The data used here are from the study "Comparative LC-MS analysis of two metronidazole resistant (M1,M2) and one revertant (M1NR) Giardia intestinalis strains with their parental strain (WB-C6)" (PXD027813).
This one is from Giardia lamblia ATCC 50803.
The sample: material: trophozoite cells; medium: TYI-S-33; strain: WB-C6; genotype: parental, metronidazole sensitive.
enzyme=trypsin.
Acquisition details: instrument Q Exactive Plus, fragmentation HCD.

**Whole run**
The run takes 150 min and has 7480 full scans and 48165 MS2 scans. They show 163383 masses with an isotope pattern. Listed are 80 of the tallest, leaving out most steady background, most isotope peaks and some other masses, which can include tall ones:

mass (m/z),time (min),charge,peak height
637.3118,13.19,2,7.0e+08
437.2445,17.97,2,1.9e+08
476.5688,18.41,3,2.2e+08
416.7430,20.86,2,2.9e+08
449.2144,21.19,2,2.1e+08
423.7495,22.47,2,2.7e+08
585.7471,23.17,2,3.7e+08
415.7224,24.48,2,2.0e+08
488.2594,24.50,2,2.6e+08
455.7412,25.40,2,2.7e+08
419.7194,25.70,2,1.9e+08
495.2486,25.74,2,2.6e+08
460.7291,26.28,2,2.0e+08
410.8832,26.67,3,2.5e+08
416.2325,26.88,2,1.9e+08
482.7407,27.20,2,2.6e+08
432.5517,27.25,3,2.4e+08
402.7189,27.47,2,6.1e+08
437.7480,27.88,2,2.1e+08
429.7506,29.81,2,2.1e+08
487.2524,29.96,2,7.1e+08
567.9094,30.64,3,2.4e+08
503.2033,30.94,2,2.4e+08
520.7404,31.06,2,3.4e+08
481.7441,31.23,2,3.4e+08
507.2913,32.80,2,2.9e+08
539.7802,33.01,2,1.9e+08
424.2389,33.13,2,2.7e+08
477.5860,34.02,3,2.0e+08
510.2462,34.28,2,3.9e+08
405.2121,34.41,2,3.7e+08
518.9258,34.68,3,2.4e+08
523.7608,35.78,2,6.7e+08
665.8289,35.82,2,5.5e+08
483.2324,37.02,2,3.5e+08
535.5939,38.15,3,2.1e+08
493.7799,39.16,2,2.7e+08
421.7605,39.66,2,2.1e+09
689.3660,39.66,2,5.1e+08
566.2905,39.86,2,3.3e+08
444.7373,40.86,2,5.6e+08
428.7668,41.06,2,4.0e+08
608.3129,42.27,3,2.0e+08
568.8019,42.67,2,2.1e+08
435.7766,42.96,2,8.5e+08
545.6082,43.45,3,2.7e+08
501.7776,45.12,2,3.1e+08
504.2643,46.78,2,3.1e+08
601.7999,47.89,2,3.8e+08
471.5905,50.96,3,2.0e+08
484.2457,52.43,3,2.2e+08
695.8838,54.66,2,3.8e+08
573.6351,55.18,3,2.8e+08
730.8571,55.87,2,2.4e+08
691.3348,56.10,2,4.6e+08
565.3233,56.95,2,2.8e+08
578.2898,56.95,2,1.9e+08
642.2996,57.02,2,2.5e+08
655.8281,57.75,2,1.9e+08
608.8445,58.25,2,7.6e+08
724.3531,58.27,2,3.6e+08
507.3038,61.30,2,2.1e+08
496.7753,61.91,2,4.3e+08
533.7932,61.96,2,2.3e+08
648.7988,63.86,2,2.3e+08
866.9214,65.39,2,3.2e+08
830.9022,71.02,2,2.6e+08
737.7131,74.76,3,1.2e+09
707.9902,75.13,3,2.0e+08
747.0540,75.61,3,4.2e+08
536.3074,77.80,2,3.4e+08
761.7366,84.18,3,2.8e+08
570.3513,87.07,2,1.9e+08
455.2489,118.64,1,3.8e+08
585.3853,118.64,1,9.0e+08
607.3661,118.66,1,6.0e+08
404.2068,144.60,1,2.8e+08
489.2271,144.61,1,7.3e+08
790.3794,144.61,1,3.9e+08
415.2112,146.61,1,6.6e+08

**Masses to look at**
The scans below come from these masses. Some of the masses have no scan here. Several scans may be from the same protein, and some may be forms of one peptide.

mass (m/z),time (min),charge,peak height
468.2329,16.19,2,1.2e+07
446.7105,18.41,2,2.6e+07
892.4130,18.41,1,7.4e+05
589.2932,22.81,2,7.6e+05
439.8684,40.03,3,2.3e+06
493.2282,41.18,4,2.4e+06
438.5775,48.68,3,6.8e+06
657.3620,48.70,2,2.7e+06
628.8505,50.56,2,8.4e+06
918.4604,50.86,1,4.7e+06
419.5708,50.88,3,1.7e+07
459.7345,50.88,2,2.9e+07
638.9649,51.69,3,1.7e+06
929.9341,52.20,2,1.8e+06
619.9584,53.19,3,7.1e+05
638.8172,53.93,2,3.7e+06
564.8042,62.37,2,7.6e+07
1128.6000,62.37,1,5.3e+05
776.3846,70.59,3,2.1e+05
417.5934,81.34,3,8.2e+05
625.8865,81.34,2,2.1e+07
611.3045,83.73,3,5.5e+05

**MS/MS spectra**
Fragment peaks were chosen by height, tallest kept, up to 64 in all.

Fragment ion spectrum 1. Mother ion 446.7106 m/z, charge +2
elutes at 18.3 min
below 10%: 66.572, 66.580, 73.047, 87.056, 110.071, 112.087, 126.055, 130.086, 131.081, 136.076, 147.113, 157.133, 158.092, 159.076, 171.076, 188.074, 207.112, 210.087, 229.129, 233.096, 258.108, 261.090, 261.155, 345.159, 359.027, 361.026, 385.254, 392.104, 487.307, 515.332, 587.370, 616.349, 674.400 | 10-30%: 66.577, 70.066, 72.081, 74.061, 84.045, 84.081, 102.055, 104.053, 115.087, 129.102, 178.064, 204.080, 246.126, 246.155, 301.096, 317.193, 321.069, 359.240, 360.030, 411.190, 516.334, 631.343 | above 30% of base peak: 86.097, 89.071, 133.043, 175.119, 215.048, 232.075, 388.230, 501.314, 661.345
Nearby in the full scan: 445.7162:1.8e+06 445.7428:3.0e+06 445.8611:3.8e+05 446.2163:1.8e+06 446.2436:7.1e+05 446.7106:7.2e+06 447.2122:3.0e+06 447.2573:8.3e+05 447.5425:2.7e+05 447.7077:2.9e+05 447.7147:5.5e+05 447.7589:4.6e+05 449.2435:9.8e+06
Marked peaks: 175.119 [y1], 246.155 [y2], 317.193 [y3], 388.230 [y4], 501.314 [y5], 661.345 [y6], 411.190 [y7²⁺], 232.075 [b2], 392.104 [b3], 158.092 [y1-NH3], 229.129 [y2-NH3], 204.080 [a2], 321.069 [C[+57.0215]C[+57.0215] internal], 345.159 [C[+57.0215]LA internal], 86.097 [imm(L/I)], 112.087 [imm(R-NH3)], 133.043 [imm(C(cam))]
Shortlist:
  AC[+57.0215]C[+57.0215]LAAAR [firm]

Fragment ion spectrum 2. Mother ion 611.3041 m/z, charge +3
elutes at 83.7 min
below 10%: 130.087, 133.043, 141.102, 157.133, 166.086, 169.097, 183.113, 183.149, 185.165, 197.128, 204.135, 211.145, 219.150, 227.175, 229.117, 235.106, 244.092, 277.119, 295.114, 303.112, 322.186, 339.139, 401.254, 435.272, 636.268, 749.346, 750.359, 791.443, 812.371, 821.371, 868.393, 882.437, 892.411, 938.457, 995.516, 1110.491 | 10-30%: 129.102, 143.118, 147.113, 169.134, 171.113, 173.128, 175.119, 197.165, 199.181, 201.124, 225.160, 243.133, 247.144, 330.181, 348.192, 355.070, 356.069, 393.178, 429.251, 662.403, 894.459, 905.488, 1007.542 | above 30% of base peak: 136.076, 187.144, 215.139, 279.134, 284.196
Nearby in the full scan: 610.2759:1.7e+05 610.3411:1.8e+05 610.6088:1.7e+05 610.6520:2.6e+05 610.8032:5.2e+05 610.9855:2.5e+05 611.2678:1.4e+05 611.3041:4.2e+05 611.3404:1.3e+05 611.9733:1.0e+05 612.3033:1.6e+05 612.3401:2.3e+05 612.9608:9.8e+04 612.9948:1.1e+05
Marked peaks: 175.119 [y1], 821.371 [y7], 892.411 [y8], 1110.491 [y10], 791.443 [b9-H2O], 133.043 [imm(C(cam))]
Shortlist:
  GANAVLPVSMAC[+57.0215]C[+57.0215]LAAAR [tentative]

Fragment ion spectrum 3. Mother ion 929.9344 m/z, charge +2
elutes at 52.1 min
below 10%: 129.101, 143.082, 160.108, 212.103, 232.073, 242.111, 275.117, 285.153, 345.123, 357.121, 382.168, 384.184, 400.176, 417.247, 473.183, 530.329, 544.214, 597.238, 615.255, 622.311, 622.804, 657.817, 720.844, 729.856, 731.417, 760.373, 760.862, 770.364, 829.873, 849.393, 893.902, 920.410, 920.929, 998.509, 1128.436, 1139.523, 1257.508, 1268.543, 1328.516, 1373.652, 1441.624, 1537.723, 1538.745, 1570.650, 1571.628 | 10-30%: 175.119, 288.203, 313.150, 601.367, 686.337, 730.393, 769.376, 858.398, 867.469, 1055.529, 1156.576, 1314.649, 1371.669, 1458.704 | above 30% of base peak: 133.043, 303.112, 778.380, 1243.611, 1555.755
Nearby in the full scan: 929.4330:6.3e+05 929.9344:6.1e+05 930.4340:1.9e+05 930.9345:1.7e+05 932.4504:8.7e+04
Marked peaks: 175.119 [y1], 288.203 [y2], 417.247 [y3], 530.329 [y4], 601.367 [y5], 867.469 [y7], 998.509 [y8], 1055.529 [y9], 1156.576 [y10], 1243.611 [y11], 622.311 [y11²⁺], 1314.649 [y12], 1371.669 [y13], 686.337 [y13²⁺], 1458.704 [y14], 729.856 [y14²⁺], 1555.755 [y15], 778.380 [y15²⁺], 858.398 [y16²⁺], 143.082 [b2], 303.112 [b3], 544.214 [b6], 615.255 [b7], 1257.508 [b13], 1441.624 [b15], 1570.650 [b16], 720.844 [y14-H2O²⁺], 769.376 [y15-H2O²⁺], 849.393 [y16-H2O²⁺], 597.238 [b7-H2O], 275.117 [a3], 920.929 [precursor-NH3²⁺], 232.073 [AC[+57.0215] internal], 242.111 [PSG internal], 313.150 [PSGA internal], 345.123 [C[+57.0215]PS internal], 133.043 [imm(C(cam))]
Shortlist:
  AAC[+57.0215]PSGASTGMHEALELR isolated at M+1 [firm]

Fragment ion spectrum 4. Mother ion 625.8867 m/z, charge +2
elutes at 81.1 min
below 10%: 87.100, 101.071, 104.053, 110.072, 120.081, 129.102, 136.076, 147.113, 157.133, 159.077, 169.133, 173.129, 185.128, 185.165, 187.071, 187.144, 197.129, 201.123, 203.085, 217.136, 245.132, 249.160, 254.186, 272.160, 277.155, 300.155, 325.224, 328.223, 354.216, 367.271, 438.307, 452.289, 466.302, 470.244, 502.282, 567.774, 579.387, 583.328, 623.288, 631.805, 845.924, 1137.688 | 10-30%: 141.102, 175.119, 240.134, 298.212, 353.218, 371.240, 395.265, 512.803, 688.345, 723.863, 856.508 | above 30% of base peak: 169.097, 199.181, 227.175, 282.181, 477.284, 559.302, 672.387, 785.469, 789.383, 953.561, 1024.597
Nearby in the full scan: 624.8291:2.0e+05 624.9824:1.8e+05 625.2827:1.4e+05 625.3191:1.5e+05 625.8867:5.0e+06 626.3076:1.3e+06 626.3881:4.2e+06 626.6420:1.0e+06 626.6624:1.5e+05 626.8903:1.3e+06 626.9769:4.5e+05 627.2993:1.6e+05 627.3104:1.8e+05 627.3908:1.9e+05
Marked peaks: 175.119 [y1], 371.240 [y3], 502.282 [y4], 559.302 [y5], 672.387 [y6], 785.469 [y7], 856.508 [y8], 953.561 [y9], 477.284 [y9²⁺], 1024.597 [y10], 512.803 [y10²⁺], 1137.688 [y11], 227.175 [b2], 298.212 [b3], 395.265 [b4], 466.302 [b5], 579.387 [b6], 354.216 [y3-NH3], 199.181 [a2], 367.271 [a4], 438.307 [a5], 141.102 [AP-CO internal], 157.133 [IA-CO internal], 169.097 [AP internal], 169.133 [PV-CO internal], 185.128 [IA internal], 197.129 [PV internal], 240.134 [APA internal], 282.181 [IAP internal], 353.218 [IAPA internal], 452.289 [PALIG internal], 583.328 [PALIGM internal], 104.053 [imm(M)]
Shortlist:
  IIAPALIGMPVR [firm]

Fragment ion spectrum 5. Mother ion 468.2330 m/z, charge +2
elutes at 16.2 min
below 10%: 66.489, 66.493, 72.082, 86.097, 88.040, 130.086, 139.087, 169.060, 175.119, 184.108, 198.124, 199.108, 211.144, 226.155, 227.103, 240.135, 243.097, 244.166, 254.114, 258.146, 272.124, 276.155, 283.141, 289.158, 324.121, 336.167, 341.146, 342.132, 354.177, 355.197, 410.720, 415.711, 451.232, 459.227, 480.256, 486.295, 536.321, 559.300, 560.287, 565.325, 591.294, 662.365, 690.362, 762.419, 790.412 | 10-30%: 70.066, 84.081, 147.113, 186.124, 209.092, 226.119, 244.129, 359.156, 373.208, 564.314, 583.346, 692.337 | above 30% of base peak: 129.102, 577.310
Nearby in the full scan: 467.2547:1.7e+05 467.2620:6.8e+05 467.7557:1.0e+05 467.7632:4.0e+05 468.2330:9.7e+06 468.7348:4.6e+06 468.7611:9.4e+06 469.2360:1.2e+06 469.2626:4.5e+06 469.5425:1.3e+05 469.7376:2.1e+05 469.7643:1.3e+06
Marked peaks: 175.119 [y1], 480.256 [y4], 577.310 [y5], 289.158 [y5²⁺], 692.337 [y6], 410.720 [y7²⁺], 244.129 [b2], 359.156 [b3], 272.124 [b5²⁺], 559.300 [y5-H2O], 560.287 [y5-NH3], 226.119 [b2-H2O], 227.103 [b2-NH3], 341.146 [b3-H2O], 342.132 [b3-NH3], 88.040 [a1], 459.227 [precursor-H2O²⁺], 70.066 [imm(P)], 84.081 [imm(K-NH3)]
Shortlist:
  DKDPSAFR [firm]

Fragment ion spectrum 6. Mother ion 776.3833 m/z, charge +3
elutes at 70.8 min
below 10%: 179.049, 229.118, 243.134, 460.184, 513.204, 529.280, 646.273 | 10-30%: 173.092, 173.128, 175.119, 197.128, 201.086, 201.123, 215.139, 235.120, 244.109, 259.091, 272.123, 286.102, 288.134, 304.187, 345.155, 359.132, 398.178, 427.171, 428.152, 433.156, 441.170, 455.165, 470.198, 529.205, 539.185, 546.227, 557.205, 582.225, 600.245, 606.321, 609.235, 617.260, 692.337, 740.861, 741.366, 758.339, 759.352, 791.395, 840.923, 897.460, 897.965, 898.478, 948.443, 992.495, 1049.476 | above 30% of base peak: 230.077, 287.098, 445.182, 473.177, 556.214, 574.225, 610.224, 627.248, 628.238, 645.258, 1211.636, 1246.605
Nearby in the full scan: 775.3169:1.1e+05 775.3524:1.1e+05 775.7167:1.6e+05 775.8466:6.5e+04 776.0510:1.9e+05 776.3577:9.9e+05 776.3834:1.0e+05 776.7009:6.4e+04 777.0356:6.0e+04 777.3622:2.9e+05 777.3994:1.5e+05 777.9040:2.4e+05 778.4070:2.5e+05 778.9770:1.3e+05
Marked peaks: 175.119 [y1], 1246.605 [y11], 692.337 [y12²⁺], 740.861 [y13²⁺], 840.923 [y15²⁺], 897.460 [y16²⁺], 433.156 [b4], 286.102 [b3-H2O], 741.366 [y13²⁺ M+1], 897.965 [y16²⁺ M+1]
Shortlist:
  SSEEVIVTPHPDLETPSNAFR isolated at M+2 [good]

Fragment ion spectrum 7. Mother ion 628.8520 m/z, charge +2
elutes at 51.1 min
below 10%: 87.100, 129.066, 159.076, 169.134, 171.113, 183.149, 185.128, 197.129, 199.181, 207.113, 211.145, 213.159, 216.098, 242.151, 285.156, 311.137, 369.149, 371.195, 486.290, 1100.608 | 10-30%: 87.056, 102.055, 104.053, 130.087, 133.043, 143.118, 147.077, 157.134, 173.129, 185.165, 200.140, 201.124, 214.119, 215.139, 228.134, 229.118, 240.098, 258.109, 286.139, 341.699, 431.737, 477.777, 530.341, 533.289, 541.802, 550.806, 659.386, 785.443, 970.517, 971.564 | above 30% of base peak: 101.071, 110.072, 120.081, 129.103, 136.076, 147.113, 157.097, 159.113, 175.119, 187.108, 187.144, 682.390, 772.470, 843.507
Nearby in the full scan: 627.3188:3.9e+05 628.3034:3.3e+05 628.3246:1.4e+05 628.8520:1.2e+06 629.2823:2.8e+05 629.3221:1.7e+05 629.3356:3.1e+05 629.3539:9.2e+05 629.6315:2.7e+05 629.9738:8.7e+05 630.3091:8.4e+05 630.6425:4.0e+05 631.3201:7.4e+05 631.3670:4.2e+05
Marked peaks: 147.113 [y1], 530.341 [y4], 659.386 [y5], 772.470 [y6], 843.507 [y7], 971.564 [y8], 486.290 [y8²⁺], 1100.608 [y9], 550.806 [y9²⁺], 157.097 [b2], 286.139 [b3], 130.087 [y1-NH3], 477.777 [y8-NH3²⁺], 541.802 [y9-H2O²⁺], 129.103 [a2], 87.056 [imm(N)], 101.071 [imm(Q)], 102.055 [imm(E)]
Shortlist:
  GVEQALENIRK [firm]

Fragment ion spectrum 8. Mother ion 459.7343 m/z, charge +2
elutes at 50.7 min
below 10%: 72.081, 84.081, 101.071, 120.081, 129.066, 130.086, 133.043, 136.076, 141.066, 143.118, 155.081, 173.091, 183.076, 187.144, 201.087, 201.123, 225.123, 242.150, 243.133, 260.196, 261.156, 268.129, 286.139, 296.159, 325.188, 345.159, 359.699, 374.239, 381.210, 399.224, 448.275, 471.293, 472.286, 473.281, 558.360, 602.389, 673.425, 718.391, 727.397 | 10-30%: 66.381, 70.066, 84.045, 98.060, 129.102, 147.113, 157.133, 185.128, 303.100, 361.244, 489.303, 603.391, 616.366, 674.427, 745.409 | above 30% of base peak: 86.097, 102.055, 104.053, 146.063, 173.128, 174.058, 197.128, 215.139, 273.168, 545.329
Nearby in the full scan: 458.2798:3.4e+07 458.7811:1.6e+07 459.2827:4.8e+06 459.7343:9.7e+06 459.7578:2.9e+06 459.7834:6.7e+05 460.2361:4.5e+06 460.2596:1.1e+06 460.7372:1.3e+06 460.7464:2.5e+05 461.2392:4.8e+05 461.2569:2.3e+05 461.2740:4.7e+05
Marked peaks: 147.113 [y1], 260.196 [y2], 361.244 [y3], 448.275 [y4], 545.329 [y5], 273.168 [y5²⁺], 616.366 [y6], 745.409 [y7], 174.058 [b1], 303.100 [b2], 129.102 [y1-H2O], 130.086 [y1-NH3], 727.397 [y7-H2O], 146.063 [a1], 173.091 [EA-CO internal], 183.076 [EA-H2O internal], 187.144 [TI-CO internal], 197.128 [TI-H2O internal], 201.087 [EA internal], 215.139 [TI internal], 268.129 [PST-H2O internal], 286.139 [PST internal], 399.224 [PSTI internal], 70.066 [imm(P)], 84.045 [imm(E-H2O)], 84.081 [imm(K-NH3)], 86.097 [imm(L/I)], 102.055 [imm(E)], 104.053 [imm(M)]
Shortlist:
  [+42.0106]-MEAPSTIK [firm]

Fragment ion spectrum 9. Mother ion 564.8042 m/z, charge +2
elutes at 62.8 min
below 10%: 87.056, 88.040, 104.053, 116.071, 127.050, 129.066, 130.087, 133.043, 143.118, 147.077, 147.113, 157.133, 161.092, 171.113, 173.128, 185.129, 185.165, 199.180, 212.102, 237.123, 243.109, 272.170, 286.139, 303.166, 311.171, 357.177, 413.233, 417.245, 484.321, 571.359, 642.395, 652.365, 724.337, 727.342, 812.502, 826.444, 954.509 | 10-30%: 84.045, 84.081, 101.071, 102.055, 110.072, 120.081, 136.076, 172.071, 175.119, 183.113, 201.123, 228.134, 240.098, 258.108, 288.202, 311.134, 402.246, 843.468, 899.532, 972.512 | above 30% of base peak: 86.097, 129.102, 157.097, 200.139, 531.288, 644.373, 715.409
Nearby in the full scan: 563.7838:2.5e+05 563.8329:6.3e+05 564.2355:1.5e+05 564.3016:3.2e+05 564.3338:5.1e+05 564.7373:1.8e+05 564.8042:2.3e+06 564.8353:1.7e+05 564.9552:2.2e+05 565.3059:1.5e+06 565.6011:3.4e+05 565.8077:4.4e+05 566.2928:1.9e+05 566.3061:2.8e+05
Against scan 7, this peptide measures about 128.10 Da lighter. Shared peaks include that scan's b2 and b3. Shifted by that mass: scan 7's y4 to 402.246 (y3 here), y5 to 531.288 (y4 here), y6 to 644.373 (y5 here), y7 to 715.409 (y6 here), y8 to 843.468 (y7 here).
Marked peaks: 175.119 [y1], 288.202 [y2], 402.246 [y3], 531.288 [y4], 644.373 [y5], 715.409 [y6], 843.468 [y7], 972.512 [y8], 157.097 [b2], 286.139 [b3], 826.444 [y7-NH3], 413.233 [y7-H2O²⁺], 954.509 [y8-H2O], 129.102 [a2], 157.133 [AL-CO internal], 185.129 [AL internal], 200.139 [NI-CO internal], 228.134 [NI internal], 240.098 [EQ-H2O internal], 258.108 [EQ internal], 357.177 [VEQ internal], 84.045 [imm(E-H2O)], 86.097 [imm(L/I)], 87.056 [imm(N)], 101.071 [imm(Q)], 102.055 [imm(E)]
Shortlist:
  GVEQALENIR [firm]

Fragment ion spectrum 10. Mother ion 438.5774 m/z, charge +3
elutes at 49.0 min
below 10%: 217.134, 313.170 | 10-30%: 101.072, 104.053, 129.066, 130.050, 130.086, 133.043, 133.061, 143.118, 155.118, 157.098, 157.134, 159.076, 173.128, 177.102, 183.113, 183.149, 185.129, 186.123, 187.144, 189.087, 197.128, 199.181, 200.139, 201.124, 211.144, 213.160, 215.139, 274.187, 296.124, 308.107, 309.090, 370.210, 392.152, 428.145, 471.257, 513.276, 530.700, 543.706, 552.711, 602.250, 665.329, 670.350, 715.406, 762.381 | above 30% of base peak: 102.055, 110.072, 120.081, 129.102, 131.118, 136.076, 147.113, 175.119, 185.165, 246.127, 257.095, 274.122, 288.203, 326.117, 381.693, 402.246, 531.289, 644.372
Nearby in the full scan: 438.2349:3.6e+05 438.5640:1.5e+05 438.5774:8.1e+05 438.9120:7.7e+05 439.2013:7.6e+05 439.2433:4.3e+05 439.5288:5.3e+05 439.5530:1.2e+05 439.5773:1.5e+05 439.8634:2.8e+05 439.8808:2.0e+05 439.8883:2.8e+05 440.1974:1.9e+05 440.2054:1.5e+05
Relative to scan 9, this peptide measures about 185.12 Da heavier. Shared peaks include scan 9's y1, y2, y3, y4, y5 and y6. Shifted by that mass: that scan's b3 to 471.257 (b5 here).
Marked peaks: 175.119 [y1], 288.203 [y2], 402.246 [y3], 531.289 [y4], 644.372 [y5], 715.406 [y6], 186.123 [b2], 471.257 [b5], 670.350 [b7], 513.276 [y4-H2O], 101.072 [imm(Q)], 102.055 [imm(E)]
Shortlist:
  GKGVEQALENIR [firm]

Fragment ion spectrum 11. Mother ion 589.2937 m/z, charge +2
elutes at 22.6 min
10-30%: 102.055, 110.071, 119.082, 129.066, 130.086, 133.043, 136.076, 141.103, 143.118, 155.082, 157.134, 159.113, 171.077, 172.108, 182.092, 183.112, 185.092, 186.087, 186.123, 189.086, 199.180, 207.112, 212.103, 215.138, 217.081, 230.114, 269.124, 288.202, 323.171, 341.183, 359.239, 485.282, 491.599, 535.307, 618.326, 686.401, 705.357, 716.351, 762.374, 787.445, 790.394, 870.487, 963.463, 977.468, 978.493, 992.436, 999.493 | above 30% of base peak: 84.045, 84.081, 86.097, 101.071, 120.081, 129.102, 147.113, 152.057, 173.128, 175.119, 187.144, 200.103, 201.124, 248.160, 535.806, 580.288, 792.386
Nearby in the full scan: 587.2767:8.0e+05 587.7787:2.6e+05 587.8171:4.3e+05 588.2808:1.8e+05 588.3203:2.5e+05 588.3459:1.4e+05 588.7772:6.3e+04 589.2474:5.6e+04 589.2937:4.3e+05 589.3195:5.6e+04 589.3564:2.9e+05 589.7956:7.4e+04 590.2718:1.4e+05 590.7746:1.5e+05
Marked peaks: 175.119 [y1], 359.239 [y3], 618.326 [y6], 705.357 [y7], 792.386 [y8], 978.493 [y10], 200.103 [b2], 182.092 [b2-H2O], 269.124 [b3-H2O], 101.071 [a1], 172.108 [a2], 580.288 [precursor-H2O²⁺], 84.045 [imm(Q-NH3)], 86.097 [imm(L/I)]
Shortlist:
  QASVSSSGDIAR [firm]

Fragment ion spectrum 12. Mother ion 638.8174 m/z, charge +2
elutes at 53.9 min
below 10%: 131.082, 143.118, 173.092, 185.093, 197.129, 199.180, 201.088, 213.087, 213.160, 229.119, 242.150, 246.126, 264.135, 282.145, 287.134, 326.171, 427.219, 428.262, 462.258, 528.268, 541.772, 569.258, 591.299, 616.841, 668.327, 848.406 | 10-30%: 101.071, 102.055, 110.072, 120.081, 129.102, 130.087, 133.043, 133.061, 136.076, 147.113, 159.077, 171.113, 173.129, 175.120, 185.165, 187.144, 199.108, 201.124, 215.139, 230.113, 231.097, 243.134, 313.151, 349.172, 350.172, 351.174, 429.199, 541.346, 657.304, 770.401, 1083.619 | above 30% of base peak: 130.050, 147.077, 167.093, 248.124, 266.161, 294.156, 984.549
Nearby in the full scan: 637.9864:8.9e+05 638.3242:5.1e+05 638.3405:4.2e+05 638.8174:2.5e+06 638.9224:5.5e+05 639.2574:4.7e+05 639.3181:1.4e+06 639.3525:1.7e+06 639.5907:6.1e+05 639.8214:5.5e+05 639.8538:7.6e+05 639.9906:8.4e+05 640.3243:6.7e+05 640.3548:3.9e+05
Marked peaks: 147.077 [y1], 248.124 [y2], 349.172 [y3], 462.258 [y4], 591.299 [y5], 159.077 [b2], 130.050 [y1-NH3], 230.113 [y2-H2O], 231.097 [y2-NH3], 569.258 [b6-H2O], 668.327 [b7-H2O], 131.082 [a2], 429.199 [PTTE internal], 528.268 [PTTEV internal], 101.071 [imm(Q)], 102.055 [imm(E)]
Shortlist:
  GTPTTEVELTTQ [firm]

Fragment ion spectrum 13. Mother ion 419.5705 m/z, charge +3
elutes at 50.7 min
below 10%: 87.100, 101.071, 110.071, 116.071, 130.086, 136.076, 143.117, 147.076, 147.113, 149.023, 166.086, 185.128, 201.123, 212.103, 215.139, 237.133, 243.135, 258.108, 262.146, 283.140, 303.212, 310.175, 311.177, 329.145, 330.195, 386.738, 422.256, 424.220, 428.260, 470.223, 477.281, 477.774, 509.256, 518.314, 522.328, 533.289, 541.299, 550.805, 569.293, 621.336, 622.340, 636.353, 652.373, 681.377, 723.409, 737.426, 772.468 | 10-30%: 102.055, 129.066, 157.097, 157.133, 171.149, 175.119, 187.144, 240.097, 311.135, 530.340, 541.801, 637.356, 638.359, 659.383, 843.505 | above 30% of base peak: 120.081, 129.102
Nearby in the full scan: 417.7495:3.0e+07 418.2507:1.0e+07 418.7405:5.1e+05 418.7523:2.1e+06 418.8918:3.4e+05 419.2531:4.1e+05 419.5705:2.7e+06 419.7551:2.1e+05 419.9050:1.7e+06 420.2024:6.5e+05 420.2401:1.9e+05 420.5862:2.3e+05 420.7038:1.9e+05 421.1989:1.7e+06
The same neutral mass as scan 7, in a different charge state and at about the same time. Shared peaks include that scan's b2, y1, y4, y5, y6, y7 and y9²⁺.
Marked peaks: 147.113 [y1], 303.212 [y2], 530.340 [y4], 659.383 [y5], 330.195 [y5²⁺], 772.468 [y6], 386.738 [y6²⁺], 843.505 [y7], 422.256 [y7²⁺], 550.805 [y9²⁺], 157.097 [b2], 130.086 [y1-NH3], 477.281 [y8-H2O²⁺], 477.774 [y8-NH3²⁺], 541.801 [y9-H2O²⁺], 129.102 [a2], 157.133 [AL-CO internal], 185.128 [AL internal], 215.139 [LE-CO internal], 240.097 [EQ-H2O internal], 243.135 [LE internal], 258.108 [EQ internal], 311.135 [EQA-H2O internal], 329.145 [EQA internal], 101.071 [imm(Q)], 102.055 [imm(E)]
Shortlist:
  GVEQALENIRK [firm]

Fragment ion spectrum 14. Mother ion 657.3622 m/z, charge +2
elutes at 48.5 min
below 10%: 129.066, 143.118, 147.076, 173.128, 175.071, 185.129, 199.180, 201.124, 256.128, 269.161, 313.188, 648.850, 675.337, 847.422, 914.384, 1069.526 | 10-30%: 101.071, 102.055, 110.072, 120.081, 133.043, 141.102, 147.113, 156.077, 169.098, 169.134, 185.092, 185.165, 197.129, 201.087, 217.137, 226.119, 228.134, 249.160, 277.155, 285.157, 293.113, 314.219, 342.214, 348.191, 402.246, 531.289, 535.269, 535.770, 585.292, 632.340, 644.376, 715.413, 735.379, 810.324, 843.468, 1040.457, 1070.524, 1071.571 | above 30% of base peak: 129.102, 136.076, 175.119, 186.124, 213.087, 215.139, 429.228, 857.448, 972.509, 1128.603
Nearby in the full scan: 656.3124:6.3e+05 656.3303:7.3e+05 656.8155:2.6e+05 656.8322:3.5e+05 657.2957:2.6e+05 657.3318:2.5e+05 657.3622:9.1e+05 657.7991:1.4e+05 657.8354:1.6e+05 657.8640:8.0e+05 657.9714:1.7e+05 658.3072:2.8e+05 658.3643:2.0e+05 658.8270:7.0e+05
The same neutral mass as scan 10, in a different charge state and at about the same time. The peaks in common include scan 10's b2, y1, y3, y4, y5 and y6.
Marked peaks: 175.119 [y1], 402.246 [y3], 531.289 [y4], 644.376 [y5], 715.413 [y6], 843.468 [y7], 972.509 [y8], 1071.571 [y9], 1128.603 [y10], 186.124 [b2], 342.214 [b4], 169.098 [b2-NH3], 226.119 [b3-NH3], 314.219 [a4], 648.850 [precursor-NH3²⁺], 313.188 [QAL internal], 101.071 [imm(Q)], 102.055 [imm(E)]
Shortlist:
  GKGVEQALENIR [firm]

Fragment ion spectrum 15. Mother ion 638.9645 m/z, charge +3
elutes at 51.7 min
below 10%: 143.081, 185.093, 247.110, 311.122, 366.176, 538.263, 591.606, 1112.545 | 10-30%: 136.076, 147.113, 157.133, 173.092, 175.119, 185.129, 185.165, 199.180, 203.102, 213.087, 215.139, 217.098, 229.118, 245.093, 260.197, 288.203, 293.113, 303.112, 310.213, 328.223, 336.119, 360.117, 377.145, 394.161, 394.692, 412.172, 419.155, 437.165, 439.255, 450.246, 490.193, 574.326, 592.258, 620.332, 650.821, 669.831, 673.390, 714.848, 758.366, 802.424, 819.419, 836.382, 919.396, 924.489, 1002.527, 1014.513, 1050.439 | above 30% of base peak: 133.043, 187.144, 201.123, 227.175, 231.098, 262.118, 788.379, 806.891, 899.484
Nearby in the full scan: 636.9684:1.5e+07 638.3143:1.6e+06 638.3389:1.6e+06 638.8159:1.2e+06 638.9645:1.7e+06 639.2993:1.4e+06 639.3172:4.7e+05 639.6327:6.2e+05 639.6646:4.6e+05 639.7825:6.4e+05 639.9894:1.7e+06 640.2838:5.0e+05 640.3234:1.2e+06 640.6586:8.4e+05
Marked peaks: 175.119 [y1], 288.203 [y2], 924.489 [y7], 1112.545 [y9], 650.821 [y11²⁺], 714.848 [y13²⁺], 758.366 [y14²⁺], 806.891 [y15²⁺], 538.263 [y15³⁺], 591.606 [y16³⁺], 143.081 [b2], 303.112 [b3], 133.043 [imm(C(cam))]
Shortlist:
  AAC[+57.0215]PSGASTGMH[+57.0215]EALELR [speculative]
  AAC[+57.0215]PSGASTGMHE[+57.0215]ALELR [speculative]
  AAC[+57.0215]PSGASTGMHEALE[+57.0215]LR [speculative]
The fragments leave the site open.

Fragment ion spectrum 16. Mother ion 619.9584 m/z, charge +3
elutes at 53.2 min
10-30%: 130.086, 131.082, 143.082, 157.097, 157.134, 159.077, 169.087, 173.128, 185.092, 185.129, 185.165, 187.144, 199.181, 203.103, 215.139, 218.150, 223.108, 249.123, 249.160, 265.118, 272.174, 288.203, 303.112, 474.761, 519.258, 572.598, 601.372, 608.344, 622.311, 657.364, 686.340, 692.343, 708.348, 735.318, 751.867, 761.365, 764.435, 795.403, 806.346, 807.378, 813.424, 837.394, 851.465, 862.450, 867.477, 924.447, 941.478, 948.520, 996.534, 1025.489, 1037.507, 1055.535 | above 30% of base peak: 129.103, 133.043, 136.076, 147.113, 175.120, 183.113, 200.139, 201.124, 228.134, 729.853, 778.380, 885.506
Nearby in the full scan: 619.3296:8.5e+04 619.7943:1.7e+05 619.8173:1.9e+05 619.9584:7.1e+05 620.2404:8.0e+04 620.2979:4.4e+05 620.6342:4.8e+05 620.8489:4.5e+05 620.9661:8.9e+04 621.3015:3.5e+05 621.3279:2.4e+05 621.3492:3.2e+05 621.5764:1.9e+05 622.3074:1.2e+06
Marked peaks: 175.120 [y1], 288.203 [y2], 601.372 [y5], 867.477 [y7], 1055.535 [y9], 622.311 [y11²⁺], 686.340 [y13²⁺], 729.853 [y14²⁺], 778.380 [y15²⁺], 572.598 [y16³⁺], 143.082 [b2], 303.112 [b3], 1037.507 [y9-H2O], 519.258 [y9-H2O²⁺], 133.043 [imm(C(cam))]
Shortlist:
  AAC[+57.0215]PSGASTGMHEALELR [firm]

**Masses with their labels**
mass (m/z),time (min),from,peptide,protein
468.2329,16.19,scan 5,DKDPSAFR,phosphopyruvate hydratase (E2RTS6)
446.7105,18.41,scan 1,AC[+57.0215]C[+57.0215]LAAAR,phosphopyruvate hydratase (E2RTS6)
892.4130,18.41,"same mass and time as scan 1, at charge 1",AC[+57.0215]C[+57.0215]LAAAR,phosphopyruvate hydratase (E2RTS6)
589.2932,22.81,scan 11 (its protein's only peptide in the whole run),QASVSSSGDIAR,DNA polymerase (A8BW96) (rests on one peptide)
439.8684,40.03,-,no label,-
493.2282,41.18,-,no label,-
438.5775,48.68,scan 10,GKGVEQALENIR,phosphopyruvate hydratase (E2RTS6)
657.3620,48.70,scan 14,GKGVEQALENIR,phosphopyruvate hydratase (E2RTS6)
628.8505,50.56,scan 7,GVEQALENIRK,phosphopyruvate hydratase (E2RTS6)
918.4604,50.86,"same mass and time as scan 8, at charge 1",[+42.0106]-MEAPSTIK,phosphopyruvate hydratase (E2RTS6)
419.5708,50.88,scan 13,GVEQALENIRK,phosphopyruvate hydratase (E2RTS6)
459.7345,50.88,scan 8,[+42.0106]-MEAPSTIK,phosphopyruvate hydratase (E2RTS6)
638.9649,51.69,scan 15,AAC[+57.0215]PSGASTGMH[+57.0215]EALELR (only a guess),"phosphopyruvate hydratase (E2RTS6), if the peptide is right"
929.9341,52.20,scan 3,AAC[+57.0215]PSGASTGMHEALELR isolated at M+1,phosphopyruvate hydratase (E2RTS6)
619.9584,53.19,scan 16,AAC[+57.0215]PSGASTGMHEALELR,phosphopyruvate hydratase (E2RTS6)
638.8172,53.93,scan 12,GTPTTEVELTTQ,phosphopyruvate hydratase (E2RTS6)
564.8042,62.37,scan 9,GVEQALENIR,phosphopyruvate hydratase (E2RTS6)
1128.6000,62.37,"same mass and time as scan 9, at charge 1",GVEQALENIR,phosphopyruvate hydratase (E2RTS6)
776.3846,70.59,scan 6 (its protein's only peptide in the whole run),SSEEVIVTPHPDLETPSNAFR isolated at M+2,DNA polymerase (A8BW96) (rests on one peptide)
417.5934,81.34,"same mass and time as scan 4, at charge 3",IIAPALIGMPVR,phosphopyruvate hydratase (E2RTS6)
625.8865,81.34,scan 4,IIAPALIGMPVR,phosphopyruvate hydratase (E2RTS6)
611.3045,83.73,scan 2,GANAVLPVSMAC[+57.0215]C[+57.0215]LAAAR (uncertain),"phosphopyruvate hydratase (E2RTS6), if the peptide is right"

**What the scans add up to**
- Scans 1, 3, 4, 5, 7, 8, 9, 10, 12, 13, 14 and 16: 9 peptides of phosphopyruvate hydratase (GL50803_0011118, E2RTS6). These scans cover residues 1-8, 20-31, 37-87 and 121-128 of its 445 residues. Scans 2 and 15 may belong here too.
- Scans 6 and 11: 2 peptides of DNA polymerase (GL50803_0027326, A8BW96). These scans cover residues 1385-1396 and 1513-1533 of its 1730 residues.